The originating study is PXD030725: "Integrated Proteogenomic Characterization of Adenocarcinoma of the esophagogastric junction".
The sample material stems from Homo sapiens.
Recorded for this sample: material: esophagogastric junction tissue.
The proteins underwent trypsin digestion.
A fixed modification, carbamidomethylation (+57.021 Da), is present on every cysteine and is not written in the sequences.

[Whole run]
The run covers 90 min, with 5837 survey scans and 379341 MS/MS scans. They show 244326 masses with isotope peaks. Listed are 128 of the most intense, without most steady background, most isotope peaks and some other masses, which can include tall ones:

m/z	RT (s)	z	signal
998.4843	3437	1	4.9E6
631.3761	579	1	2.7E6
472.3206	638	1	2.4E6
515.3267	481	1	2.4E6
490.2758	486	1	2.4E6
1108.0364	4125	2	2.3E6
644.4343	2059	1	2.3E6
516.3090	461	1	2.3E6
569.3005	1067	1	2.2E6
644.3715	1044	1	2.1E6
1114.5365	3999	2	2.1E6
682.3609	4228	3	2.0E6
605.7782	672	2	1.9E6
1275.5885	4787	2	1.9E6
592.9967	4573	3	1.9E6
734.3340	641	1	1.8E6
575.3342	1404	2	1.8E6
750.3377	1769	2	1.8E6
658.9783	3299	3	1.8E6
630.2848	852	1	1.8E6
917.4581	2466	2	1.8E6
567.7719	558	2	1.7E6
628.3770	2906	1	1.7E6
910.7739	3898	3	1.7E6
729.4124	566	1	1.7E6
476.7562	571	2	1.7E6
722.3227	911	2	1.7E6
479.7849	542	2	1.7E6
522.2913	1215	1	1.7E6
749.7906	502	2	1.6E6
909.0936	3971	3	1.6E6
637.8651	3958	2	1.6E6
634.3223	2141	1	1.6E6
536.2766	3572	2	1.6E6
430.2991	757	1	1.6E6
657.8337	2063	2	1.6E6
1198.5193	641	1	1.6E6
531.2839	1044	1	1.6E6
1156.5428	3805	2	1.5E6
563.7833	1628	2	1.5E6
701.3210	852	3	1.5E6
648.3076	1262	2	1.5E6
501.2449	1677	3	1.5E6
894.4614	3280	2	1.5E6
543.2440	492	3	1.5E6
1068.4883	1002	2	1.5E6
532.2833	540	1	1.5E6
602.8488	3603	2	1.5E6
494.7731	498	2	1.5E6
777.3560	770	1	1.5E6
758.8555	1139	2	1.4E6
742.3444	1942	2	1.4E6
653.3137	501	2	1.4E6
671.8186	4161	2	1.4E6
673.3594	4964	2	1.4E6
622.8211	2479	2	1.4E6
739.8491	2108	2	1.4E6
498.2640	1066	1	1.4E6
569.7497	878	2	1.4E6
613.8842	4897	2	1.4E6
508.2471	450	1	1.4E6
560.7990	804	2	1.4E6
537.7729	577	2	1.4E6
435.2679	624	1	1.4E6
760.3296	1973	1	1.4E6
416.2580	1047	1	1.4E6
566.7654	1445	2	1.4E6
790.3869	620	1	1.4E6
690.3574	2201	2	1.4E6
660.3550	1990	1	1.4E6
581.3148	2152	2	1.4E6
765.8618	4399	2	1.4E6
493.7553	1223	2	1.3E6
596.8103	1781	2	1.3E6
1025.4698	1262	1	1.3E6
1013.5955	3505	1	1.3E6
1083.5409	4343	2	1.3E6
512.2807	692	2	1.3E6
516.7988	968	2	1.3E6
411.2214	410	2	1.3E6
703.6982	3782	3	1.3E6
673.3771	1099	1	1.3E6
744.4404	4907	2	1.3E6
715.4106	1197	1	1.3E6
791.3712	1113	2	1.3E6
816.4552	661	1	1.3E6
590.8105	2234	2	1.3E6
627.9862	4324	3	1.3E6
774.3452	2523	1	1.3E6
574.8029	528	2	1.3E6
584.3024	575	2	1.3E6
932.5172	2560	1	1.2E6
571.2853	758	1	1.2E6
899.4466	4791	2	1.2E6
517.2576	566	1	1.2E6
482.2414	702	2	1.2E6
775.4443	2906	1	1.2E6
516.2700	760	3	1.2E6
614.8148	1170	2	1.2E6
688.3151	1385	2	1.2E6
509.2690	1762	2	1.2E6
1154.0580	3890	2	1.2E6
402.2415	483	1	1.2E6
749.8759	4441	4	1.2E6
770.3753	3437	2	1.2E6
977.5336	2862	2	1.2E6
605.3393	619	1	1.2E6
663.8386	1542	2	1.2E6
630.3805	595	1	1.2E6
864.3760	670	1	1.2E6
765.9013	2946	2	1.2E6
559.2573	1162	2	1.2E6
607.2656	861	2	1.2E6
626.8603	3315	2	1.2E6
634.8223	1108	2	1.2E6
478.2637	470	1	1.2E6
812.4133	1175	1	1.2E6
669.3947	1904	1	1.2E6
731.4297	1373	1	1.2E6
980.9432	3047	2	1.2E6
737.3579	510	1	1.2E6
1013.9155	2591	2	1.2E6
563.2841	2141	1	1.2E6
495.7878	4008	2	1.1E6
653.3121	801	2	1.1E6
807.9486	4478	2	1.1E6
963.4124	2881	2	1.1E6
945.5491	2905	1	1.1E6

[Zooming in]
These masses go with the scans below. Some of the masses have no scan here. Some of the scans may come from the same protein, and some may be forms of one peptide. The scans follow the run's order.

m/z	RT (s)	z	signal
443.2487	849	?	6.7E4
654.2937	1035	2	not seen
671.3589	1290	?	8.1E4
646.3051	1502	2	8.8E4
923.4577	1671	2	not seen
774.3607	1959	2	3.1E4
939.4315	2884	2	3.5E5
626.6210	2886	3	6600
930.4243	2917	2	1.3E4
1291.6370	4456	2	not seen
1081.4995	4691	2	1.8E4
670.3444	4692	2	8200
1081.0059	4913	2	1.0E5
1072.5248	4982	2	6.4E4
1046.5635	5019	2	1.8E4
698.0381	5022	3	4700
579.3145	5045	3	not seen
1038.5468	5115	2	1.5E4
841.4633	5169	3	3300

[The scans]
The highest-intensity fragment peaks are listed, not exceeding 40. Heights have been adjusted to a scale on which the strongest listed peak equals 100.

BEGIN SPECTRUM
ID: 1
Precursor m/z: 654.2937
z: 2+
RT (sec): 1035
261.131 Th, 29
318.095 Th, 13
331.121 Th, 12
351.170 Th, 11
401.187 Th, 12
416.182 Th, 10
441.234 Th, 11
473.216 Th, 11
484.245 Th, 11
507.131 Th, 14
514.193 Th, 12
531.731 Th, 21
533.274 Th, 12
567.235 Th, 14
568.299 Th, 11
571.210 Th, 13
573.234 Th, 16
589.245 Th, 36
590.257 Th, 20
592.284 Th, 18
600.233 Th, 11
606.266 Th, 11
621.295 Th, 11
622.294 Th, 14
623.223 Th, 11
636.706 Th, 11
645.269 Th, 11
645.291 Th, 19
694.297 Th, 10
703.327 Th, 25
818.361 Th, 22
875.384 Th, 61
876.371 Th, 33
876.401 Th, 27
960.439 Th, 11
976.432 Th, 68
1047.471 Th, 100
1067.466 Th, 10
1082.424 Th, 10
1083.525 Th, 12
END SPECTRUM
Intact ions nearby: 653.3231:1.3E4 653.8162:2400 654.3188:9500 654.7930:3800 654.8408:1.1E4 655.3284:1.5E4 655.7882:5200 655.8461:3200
Peptide matches:
- LM(ox)ATGDLDQDGR (almost certain, 99%)
From: Plastin-2 (LCP1, P13796)
Fragment matches: b2 = 261.13; y5-17 = 573.23; y11-17^2 = 589.25; y5 = 590.26; prec-18^2 = 645.29; y6 = 703.33; y7 = 818.36; y8 = 875.38; y9 = 976.43; y10 = 1047.47

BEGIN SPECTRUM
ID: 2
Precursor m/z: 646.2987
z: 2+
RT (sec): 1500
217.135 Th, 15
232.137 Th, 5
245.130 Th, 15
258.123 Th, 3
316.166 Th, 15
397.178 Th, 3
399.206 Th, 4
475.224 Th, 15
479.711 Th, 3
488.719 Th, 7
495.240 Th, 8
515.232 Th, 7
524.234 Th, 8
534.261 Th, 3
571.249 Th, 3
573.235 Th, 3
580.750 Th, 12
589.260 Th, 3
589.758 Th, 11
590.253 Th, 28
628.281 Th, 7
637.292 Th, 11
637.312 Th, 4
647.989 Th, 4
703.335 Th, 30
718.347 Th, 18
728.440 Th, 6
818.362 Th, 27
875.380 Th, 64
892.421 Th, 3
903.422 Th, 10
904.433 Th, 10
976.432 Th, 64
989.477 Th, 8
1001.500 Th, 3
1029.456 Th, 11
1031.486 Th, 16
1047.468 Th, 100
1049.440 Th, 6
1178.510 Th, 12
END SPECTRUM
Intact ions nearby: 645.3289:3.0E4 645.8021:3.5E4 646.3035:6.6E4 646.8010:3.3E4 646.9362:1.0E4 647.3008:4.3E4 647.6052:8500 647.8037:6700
Relative to scan 1, the neutral mass is about 15.99 Da lighter. Shared peaks include scan 1's y5, y6, y7, y8, y9 and y10.
Peptide matches:
- LMATGDLDQDGR (almost certain, 99%)
From: Plastin-2 (LCP1, P13796)
Fragment matches: a2 = 217.14; y2 = 232.14; b2 = 245.13; b3 = 316.17; b4-18 = 399.21; y4 = 475.22; y9-18^2 = 479.71; y9^2 = 488.72; y10-18^2 = 515.23; y10^2 = 524.23; b6-18 = 571.25; y11-18^2 = 580.75; b6 = 589.26; y11^2 = 589.76; y5 = 590.25; prec-18^2 = 637.29; y6 = 703.34; y7 = 818.36; y8 = 875.38; y9 = 976.43; y10-18 = 1029.46; y10 = 1047.47; y11 = 1178.51

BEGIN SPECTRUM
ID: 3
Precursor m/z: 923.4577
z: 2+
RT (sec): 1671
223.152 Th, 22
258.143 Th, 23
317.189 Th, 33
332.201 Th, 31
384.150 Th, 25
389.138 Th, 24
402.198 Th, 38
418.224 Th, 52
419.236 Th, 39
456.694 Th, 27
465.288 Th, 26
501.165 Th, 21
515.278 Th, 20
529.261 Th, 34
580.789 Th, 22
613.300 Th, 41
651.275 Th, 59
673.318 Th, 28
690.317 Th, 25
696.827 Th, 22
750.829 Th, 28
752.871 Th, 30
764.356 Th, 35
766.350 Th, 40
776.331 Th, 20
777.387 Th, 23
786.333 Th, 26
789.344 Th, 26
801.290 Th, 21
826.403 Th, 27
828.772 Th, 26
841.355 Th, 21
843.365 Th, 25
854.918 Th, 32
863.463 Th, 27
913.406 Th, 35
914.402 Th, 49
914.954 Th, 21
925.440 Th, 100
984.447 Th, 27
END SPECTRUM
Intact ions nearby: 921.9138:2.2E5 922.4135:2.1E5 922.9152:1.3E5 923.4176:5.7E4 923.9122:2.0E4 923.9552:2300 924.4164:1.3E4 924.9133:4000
Peptide matches:
- HLVCSSGGNAGIAAAYAAR (about even, 60%)
From: Serine dehydratase-like (SDSL, Q96GA7), if the peptide is right
Fragment matches: a2 = 223.15; y3 = 317.19; b9^2 = 456.69; y18^2 = 854.92; y9 = 863.46; prec-17^2 = 914.95

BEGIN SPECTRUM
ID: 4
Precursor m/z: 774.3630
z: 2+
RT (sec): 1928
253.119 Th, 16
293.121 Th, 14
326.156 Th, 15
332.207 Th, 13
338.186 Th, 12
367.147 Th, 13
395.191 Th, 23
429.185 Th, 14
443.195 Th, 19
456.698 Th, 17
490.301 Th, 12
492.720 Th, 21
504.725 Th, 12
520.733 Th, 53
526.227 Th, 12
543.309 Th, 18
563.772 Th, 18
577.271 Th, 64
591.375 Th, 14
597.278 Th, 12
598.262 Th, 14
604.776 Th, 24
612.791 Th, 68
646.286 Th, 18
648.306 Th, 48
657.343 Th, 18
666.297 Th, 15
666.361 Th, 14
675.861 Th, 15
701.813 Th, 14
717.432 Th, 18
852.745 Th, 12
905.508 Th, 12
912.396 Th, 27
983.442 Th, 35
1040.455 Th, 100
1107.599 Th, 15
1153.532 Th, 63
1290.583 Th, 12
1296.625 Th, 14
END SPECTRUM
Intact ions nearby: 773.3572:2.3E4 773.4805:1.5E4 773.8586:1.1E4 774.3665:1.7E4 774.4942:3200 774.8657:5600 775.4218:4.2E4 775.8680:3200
Peptide matches:
- HLVCSSGGNAGIAAAY (highly likely, 90%)
From: Serine dehydratase-like (SDSL, Q96GA7)
Fragment matches: y2 = 253.12; b3-18 = 332.21; y4 = 395.19; b9^2 = 456.70; b11^2 = 520.73; b12^2 = 577.27; b5 = 597.28; b13^2 = 612.79; b14^2 = 648.31; b6-18 = 666.30; b9 = 912.40; b10 = 983.44; b11 = 1040.46; b12 = 1153.53

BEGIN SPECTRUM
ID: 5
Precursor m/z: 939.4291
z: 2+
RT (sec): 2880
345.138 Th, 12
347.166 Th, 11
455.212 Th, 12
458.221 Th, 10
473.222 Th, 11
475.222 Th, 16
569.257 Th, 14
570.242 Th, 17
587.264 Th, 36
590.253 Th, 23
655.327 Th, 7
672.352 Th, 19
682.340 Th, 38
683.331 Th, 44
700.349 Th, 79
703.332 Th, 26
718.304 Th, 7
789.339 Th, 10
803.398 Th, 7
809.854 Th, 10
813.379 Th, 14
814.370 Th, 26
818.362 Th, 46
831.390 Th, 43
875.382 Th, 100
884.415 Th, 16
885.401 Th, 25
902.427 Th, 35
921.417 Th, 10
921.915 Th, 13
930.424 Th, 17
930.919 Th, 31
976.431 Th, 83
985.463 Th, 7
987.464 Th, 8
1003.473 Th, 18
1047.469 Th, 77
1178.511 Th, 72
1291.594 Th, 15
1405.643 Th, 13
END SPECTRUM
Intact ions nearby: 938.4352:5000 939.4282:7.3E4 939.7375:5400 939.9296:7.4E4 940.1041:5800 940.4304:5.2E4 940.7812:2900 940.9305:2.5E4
Compared with scan 2, this peptide measures about 586.26 Da heavier. Recurring here: that scan's y4, y5, y6, y7, y8, y9, y10 and y11. Moved by the same mass: that scan's b2 to 831.39 (b7 here), b3 to 902.43 (b8 here).
Peptide matches:
- EITENLMATGDLDQDGR (almost certain, 99%)
From: Plastin-2 (LCP1, P13796)
Fragment matches: int TEN = 345.14; y3 = 347.17; b4-18 = 455.21; int ITEN = 458.22; b4 = 473.22; y4 = 475.22; b5-18 = 569.26; b5-17 = 570.24; b5 = 587.26; y5 = 590.25; a6 = 672.35; b6-18 = 682.34; b6-17 = 683.33; b6 = 700.35; y6 = 703.33; a7 = 803.40; y15-17^2 = 809.85; b7-18 = 813.38; b7-17 = 814.37; y7 = 818.36; b7 = 831.39; y8 = 875.38; b8-18 = 884.42; b8-17 = 885.40; b8 = 902.43; prec-18^2 = 930.42; prec-17^2 = 930.92; y9 = 976.43; b9-18 = 985.46; b9 = 1003.47; y10 = 1047.47; y11 = 1178.51; y12 = 1291.59; y13 = 1405.64

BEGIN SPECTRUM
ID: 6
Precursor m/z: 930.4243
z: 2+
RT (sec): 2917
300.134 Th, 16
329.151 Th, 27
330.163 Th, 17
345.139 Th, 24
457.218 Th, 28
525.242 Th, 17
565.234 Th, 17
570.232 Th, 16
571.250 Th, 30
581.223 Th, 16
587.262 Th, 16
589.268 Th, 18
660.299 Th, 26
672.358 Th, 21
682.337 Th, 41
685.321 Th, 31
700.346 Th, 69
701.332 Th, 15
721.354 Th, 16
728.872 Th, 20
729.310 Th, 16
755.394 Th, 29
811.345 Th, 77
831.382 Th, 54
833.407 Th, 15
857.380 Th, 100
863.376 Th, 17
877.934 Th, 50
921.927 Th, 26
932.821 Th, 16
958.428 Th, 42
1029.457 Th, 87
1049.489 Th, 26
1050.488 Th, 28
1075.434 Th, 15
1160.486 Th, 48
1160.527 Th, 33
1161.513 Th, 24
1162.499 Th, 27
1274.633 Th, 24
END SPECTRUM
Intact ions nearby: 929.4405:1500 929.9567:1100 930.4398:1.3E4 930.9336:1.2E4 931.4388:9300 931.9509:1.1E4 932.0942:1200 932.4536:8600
Against scan 5, this peptide measures about 18.01 Da lighter. Shared peaks include scan 5's b5, b6 and b7. Shifted by that mass: that scan's y3 to 329.15, y4 to 457.22, y6 to 685.32, y8 to 857.38, y9 to 958.43.
Peptide matches:
- EITENLMATGDLDQD(-h2o)GR (more likely than not, 80%)
- EITENLMATGDLD(-h2o)QDGR (less likely, 5%)
Too few site-determining ions to place the modification firmly.
From: Plastin-2 (LCP1, P13796)
Fragment matches, assuming the first: y3 = 329.15; int TEN = 345.14; y4 = 457.22; b5-17 = 570.23; b5 = 587.26; b6-18 = 682.34; y6 = 685.32; b6 = 700.35; b7 = 831.38; y8 = 857.38; prec-17^2 = 921.93; y9 = 958.43; y10 = 1029.46; y11 = 1160.49

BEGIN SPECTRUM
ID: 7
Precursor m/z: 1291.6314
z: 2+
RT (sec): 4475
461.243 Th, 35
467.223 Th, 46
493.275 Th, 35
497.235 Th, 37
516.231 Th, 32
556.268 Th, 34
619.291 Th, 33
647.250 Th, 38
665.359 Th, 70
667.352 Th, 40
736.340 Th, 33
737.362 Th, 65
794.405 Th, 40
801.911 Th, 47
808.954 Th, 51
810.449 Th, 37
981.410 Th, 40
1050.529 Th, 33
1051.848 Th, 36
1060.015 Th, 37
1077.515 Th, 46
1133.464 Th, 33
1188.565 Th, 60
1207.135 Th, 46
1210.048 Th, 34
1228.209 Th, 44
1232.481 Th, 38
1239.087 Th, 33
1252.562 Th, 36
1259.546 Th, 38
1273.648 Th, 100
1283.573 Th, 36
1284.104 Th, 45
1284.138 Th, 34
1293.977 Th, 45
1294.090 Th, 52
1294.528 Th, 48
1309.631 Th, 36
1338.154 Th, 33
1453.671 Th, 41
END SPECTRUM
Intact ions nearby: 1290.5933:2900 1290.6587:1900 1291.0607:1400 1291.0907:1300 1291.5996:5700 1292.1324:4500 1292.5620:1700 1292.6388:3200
Peptide matches:
- IHSEVVEDTEAVSAVQQLLDDER (about even, 60%)
From: Serine dehydratase-like (SDSL, Q96GA7), if the peptide is right
Fragment matches: b4 = 467.22; b6 = 665.36; b7 = 794.41; y11 = 1273.65; b12 = 1309.63

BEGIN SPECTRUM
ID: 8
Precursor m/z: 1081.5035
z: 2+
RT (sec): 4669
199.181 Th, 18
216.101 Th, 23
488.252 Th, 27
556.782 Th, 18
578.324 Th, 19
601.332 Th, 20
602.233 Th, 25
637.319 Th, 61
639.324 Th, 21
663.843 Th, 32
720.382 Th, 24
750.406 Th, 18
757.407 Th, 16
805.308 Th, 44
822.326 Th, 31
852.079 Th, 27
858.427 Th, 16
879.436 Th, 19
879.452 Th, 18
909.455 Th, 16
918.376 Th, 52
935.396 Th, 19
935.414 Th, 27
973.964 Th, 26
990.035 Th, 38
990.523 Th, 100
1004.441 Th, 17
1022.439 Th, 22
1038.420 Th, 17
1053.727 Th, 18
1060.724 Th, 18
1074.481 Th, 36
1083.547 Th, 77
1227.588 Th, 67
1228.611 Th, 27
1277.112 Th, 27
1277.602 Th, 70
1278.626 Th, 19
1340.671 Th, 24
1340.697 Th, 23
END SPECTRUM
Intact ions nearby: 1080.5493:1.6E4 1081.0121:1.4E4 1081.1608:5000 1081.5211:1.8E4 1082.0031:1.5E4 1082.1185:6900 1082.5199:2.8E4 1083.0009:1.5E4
Peptide matches:
- VDTDGNGYISFNELN(deam)DLFK (about even, 60%)
From: Plastin-2 (LCP1, P13796), if the peptide is right
Fragment matches: b6 = 602.23; y5 = 637.32; y6 = 750.41; b8-17 = 805.31; b8 = 822.33; y7 = 879.45; b9-17 = 918.38; b9 = 935.41; b10-18 = 1004.44; b10 = 1022.44; y10 = 1227.59; y11 = 1340.67

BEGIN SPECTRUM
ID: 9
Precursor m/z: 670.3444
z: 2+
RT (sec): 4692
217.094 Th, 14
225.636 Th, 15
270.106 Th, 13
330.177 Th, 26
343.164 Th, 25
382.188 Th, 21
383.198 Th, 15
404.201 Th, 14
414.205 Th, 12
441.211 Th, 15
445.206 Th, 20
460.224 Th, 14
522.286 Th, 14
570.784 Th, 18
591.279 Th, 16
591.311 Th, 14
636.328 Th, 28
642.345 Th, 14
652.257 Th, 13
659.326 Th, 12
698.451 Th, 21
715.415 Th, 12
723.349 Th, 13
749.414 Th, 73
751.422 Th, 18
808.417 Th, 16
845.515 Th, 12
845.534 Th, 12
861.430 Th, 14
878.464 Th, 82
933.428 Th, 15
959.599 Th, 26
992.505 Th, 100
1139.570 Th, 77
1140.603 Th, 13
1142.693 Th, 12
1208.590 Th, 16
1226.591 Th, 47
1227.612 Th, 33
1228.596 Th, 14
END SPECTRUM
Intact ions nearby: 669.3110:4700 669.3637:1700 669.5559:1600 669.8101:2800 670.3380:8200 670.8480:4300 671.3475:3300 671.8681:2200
Peptide matches:
- ISFNELNDLFK (almost certain, 99%)
From: Plastin-2 (LCP1, P13796)
Fragment matches: b3-18 = 330.18; b4-17 = 445.21; y4 = 522.29; b5 = 591.28; y5 = 636.33; y6 = 749.41; y7-17 = 861.43; y7 = 878.46; b8 = 933.43; y8 = 992.51; y9 = 1139.57; y10-18 = 1208.59; y10 = 1226.59

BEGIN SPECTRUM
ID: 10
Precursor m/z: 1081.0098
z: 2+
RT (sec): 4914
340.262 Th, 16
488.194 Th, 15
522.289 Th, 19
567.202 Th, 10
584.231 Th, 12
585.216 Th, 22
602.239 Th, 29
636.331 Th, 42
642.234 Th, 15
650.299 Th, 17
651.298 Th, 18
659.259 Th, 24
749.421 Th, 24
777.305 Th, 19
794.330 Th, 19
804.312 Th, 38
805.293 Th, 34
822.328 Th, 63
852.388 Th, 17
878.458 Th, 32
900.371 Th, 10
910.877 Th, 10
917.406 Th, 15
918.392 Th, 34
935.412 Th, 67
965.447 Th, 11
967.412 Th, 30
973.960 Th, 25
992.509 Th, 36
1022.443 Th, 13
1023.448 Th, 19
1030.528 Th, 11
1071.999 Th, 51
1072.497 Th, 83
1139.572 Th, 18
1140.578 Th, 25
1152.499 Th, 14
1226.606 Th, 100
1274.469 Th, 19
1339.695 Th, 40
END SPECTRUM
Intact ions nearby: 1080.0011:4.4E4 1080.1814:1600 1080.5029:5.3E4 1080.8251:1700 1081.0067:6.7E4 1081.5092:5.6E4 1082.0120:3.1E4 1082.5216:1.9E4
Relative to scan 9, this peptide measures about 821.33 Da heavier. The peaks in common include that scan's y4, y5, y6, y7, y8, y9 and y10.
Peptide matches:
- VDTDGNGYISFNELNDLFK (almost certain, 99%)
From: Plastin-2 (LCP1, P13796)
Fragment matches: b5 = 488.19; y4 = 522.29; b6-18 = 584.23; b6-17 = 585.22; b6 = 602.24; y5 = 636.33; b7-17 = 642.23; b7 = 659.26; y6 = 749.42; a8 = 794.33; b8-18 = 804.31; b8-17 = 805.29; b8 = 822.33; y7 = 878.46; b9-18 = 917.41; b9-17 = 918.39; b9 = 935.41; y17-17^2 = 965.45; y17^2 = 973.96; y8 = 992.51; b10 = 1022.44; prec-18^2 = 1072.00; prec-17^2 = 1072.50; y9 = 1139.57; b11-17 = 1152.50; y10 = 1226.61; y11 = 1339.70

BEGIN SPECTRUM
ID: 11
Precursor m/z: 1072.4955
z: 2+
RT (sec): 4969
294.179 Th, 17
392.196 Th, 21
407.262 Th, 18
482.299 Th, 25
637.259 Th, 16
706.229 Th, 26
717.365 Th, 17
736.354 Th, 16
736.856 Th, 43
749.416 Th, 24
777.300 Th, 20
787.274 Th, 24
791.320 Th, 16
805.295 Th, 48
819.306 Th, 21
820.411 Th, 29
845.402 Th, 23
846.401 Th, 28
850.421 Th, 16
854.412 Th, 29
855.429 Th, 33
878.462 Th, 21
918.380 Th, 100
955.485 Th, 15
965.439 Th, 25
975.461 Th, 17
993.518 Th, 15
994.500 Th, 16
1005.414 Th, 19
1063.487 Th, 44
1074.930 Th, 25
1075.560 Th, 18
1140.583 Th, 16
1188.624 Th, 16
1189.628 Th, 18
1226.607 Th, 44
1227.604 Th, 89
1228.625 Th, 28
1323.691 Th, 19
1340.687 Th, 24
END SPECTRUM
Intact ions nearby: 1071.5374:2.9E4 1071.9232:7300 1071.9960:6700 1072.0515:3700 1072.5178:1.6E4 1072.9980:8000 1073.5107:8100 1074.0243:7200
Peptide matches:
- VDTDGN(-nh3)GYISFNELNDLFK (less likely, 35%)
From: Plastin-2 (LCP1, P13796), if the peptide is right
Fragment matches: y2 = 294.18; y3 = 407.26; y6 = 749.42; a8 = 777.30; b8-18 = 787.27; b8 = 805.30; y7 = 878.46; b9 = 918.38; y17^2 = 965.44; y8-17 = 975.46; b10 = 1005.41; prec-18^2 = 1063.49; y10 = 1226.61

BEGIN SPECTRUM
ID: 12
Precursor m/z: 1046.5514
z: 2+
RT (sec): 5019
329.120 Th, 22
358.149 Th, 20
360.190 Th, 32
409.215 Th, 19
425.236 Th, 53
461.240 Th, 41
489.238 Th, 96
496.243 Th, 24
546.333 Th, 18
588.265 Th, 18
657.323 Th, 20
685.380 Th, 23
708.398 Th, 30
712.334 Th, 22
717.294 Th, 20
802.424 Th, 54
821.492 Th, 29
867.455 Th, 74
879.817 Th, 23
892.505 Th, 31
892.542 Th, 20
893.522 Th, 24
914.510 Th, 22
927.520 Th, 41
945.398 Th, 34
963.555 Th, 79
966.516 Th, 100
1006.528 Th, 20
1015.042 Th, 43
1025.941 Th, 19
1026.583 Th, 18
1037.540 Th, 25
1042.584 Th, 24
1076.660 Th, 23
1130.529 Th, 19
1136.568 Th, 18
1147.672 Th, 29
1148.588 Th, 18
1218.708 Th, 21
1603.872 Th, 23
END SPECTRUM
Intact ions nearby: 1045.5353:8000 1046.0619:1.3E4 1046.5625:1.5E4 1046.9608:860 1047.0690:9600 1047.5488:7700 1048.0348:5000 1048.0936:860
Peptide matches:
- M(ox)LVEPACGAALAAIYSGLLR (almost certain, 99%)
From: Serine dehydratase-like (SDSL, Q96GA7)
Fragment matches: b3 = 360.19; b4-64 = 425.24; a4 = 461.24; b4 = 489.24; b6 = 657.32; y6 = 708.40; y16^2 = 802.42; y7 = 821.49; y8 = 892.54; b9 = 945.40; y9 = 963.56; prec-18^2 = 1037.54; y10 = 1076.66; b12-64 = 1136.57; y11 = 1147.67; y12 = 1218.71; y16 = 1603.87

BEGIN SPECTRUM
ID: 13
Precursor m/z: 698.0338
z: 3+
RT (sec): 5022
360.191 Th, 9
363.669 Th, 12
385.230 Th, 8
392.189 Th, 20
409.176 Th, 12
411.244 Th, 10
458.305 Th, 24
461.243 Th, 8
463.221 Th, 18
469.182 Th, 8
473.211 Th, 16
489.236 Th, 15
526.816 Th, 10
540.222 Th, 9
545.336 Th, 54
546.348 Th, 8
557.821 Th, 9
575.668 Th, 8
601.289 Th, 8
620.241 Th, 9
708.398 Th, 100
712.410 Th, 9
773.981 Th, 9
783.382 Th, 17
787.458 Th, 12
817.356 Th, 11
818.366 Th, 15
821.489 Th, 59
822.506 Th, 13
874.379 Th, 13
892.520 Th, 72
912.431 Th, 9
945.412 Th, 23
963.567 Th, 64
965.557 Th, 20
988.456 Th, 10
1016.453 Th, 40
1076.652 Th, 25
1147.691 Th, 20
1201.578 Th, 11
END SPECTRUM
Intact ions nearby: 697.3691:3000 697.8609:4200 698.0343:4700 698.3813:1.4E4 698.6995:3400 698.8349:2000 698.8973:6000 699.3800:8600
Same neutral mass as scan 12, at another charge and at about the same time. The peaks in common include that scan's b3, b4, b9, y6, y7, y9, y10 and y11.
Peptide matches:
- M(ox)LVEPACGAALAAIYSGLLR (almost certain, 99%)
From: Serine dehydratase-like (SDSL, Q96GA7)
Fragment matches: b3 = 360.19; y7^2 = 411.24; y4 = 458.31; a4 = 461.24; b4 = 489.24; y5 = 545.34; y6 = 708.40; b7 = 817.36; y7 = 821.49; b8 = 874.38; y8 = 892.52; b9 = 945.41; y9 = 963.57; a10 = 988.46; b10 = 1016.45; y10 = 1076.65; y11 = 1147.69

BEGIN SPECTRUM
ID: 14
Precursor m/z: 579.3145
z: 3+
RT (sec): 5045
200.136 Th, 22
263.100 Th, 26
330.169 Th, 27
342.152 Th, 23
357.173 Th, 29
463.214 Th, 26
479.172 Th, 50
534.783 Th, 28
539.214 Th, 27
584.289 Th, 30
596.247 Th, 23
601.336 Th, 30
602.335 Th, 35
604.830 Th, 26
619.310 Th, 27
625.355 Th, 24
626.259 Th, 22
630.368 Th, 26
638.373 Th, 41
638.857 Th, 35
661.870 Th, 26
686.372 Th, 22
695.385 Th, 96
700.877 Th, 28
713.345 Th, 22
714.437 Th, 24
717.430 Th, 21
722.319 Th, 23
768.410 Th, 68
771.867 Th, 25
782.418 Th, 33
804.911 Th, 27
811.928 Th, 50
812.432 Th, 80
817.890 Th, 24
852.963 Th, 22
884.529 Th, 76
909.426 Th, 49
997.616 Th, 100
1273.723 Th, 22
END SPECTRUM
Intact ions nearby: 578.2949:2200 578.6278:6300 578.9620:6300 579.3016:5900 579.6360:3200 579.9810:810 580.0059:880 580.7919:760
Peptide matches:
- ISFDEFIK(ac)IFHGLK (highly likely, 90%)
From: Plastin-2 (LCP1, P13796)
Fragment matches: int FHG = 342.15; b4 = 463.21; int SFDE = 479.17; int FDEF = 539.21; y5 = 601.34; y11-17^2 = 686.37; y12^2 = 768.41; y13^2 = 811.93; y13^2 isotope = 812.43; y7 = 884.53; y8 = 997.62; y10 = 1273.72

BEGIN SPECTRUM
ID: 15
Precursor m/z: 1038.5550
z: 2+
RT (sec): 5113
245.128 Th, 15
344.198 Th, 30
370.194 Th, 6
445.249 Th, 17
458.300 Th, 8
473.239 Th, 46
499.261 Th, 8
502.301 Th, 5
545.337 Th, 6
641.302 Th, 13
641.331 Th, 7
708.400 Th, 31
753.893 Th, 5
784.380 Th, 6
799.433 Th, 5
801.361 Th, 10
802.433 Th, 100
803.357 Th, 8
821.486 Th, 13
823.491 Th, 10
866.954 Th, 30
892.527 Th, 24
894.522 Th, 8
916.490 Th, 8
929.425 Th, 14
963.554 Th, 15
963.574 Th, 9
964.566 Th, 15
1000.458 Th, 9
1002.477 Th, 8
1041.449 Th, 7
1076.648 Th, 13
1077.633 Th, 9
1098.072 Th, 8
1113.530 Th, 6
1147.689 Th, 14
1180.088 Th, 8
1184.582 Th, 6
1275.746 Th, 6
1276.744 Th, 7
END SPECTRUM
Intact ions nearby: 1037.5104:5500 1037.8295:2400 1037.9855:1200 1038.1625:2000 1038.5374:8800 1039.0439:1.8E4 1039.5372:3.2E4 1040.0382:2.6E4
Against scan 13, this peptide measures about 15.98 Da lighter. The peaks in common include that scan's y4, y5, y6, y7, y8, y9, y10 and y11. Shifted by that mass: that scan's b3 to 344.20, b7 to 801.36, b9 to 929.43, b10 to 1000.46.
Peptide matches:
- MLVEPACGAALAAIYSGLLR (almost certain, 99%)
From: Serine dehydratase-like (SDSL, Q96GA7)
Fragment matches: b2 = 245.13; b3 = 344.20; a4 = 445.25; y4 = 458.30; b4 = 473.24; y5 = 545.34; b6 = 641.33; y6 = 708.40; b7 = 801.36; y16^2 = 802.43; y7 = 821.49; y17^2 = 866.95; y8 = 892.53; y18^2 = 916.49; b9 = 929.43; y9 = 963.55; y9 isotope = 964.57; b10 = 1000.46; y10 = 1076.65; b11 = 1113.53; y11 = 1147.69; b12 = 1184.58; y13 = 1275.75; y13 isotope = 1276.74

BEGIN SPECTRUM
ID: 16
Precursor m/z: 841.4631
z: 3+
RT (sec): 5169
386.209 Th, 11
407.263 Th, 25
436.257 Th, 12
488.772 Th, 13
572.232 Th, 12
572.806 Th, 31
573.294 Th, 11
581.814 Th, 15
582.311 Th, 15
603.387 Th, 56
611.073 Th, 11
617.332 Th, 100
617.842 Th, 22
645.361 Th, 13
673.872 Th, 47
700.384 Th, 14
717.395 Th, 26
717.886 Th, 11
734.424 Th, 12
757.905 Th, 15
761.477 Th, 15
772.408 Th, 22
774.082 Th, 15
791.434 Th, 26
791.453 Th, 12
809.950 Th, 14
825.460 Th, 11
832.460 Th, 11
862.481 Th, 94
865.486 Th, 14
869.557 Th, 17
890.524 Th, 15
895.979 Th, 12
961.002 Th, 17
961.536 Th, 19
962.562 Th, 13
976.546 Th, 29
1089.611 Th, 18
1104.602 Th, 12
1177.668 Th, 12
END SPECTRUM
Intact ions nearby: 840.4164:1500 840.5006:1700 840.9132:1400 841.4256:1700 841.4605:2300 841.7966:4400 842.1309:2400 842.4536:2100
Peptide matches:
- HVVTPLLESWALSQVAGMPVFLK (almost certain, 99%)
From: Serine dehydratase-like (SDSL, Q96GA7)
Fragment matches: y3 = 407.26; b8-18^2 = 436.26; b9^2 = 488.77; b10-18^2 = 572.81; b10^2 = 581.81; b10^2 isotope = 582.31; y5 = 603.39; b11^2 = 617.33; y12^2 = 645.36; b12^2 = 673.87; b13^2 = 717.40; y6 = 734.42; b14-18^2 = 772.41; y7 = 791.45; y8 = 862.48; y9 = 961.54; b9 = 976.55; y10 = 1089.61

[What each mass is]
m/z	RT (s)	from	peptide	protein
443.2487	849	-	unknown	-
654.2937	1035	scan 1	LM(ox)ATGDLDQDGR	LCP1
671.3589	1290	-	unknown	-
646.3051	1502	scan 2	LMATGDLDQDGR	LCP1
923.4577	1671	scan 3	HLVCSSGGNAGIAAAYAAR (uncertain)	SDSL, if the peptide is right
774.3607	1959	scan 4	HLVCSSGGNAGIAAAY	SDSL
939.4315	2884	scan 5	EITENLMATGDLDQDGR	LCP1
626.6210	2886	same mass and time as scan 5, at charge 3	EITENLMATGDLDQDGR	LCP1
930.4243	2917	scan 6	EITENLMATGDLDQD(-h2o)GR (site uncertain)	LCP1
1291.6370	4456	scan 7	IHSEVVEDTEAVSAVQQLLDDER (uncertain)	SDSL, if the peptide is right
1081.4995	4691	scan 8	VDTDGNGYISFNELN(deam)DLFK (uncertain)	LCP1, if the peptide is right
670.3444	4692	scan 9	ISFNELNDLFK	LCP1
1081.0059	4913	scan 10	VDTDGNGYISFNELNDLFK	LCP1
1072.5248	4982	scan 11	VDTDGN(-nh3)GYISFNELNDLFK (only a guess)	LCP1, if the peptide is right
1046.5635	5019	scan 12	M(ox)LVEPACGAALAAIYSGLLR	SDSL
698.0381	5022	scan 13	M(ox)LVEPACGAALAAIYSGLLR	SDSL
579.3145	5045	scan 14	ISFDEFIK(ac)IFHGLK	LCP1
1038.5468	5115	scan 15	MLVEPACGAALAAIYSGLLR	SDSL
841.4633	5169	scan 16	HVVTPLLESWALSQVAGMPVFLK	SDSL

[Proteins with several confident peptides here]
- Scans 1, 2, 5, 6, 9, 10 and 14: 5 peptides of Plastin-2 (LCP1, P13796). These scans cover residues 21-39 and 52-82 of its 627 residues. Scans 8 and 11 may belong here too.
- Scans 4, 12, 13, 15 and 16: 3 peptides of Serine dehydratase-like (SDSL, Q96GA7). These scans cover residues 15-37, 66-81 and 270-289 of its 329 residues. Scans 3 and 7 may belong here too.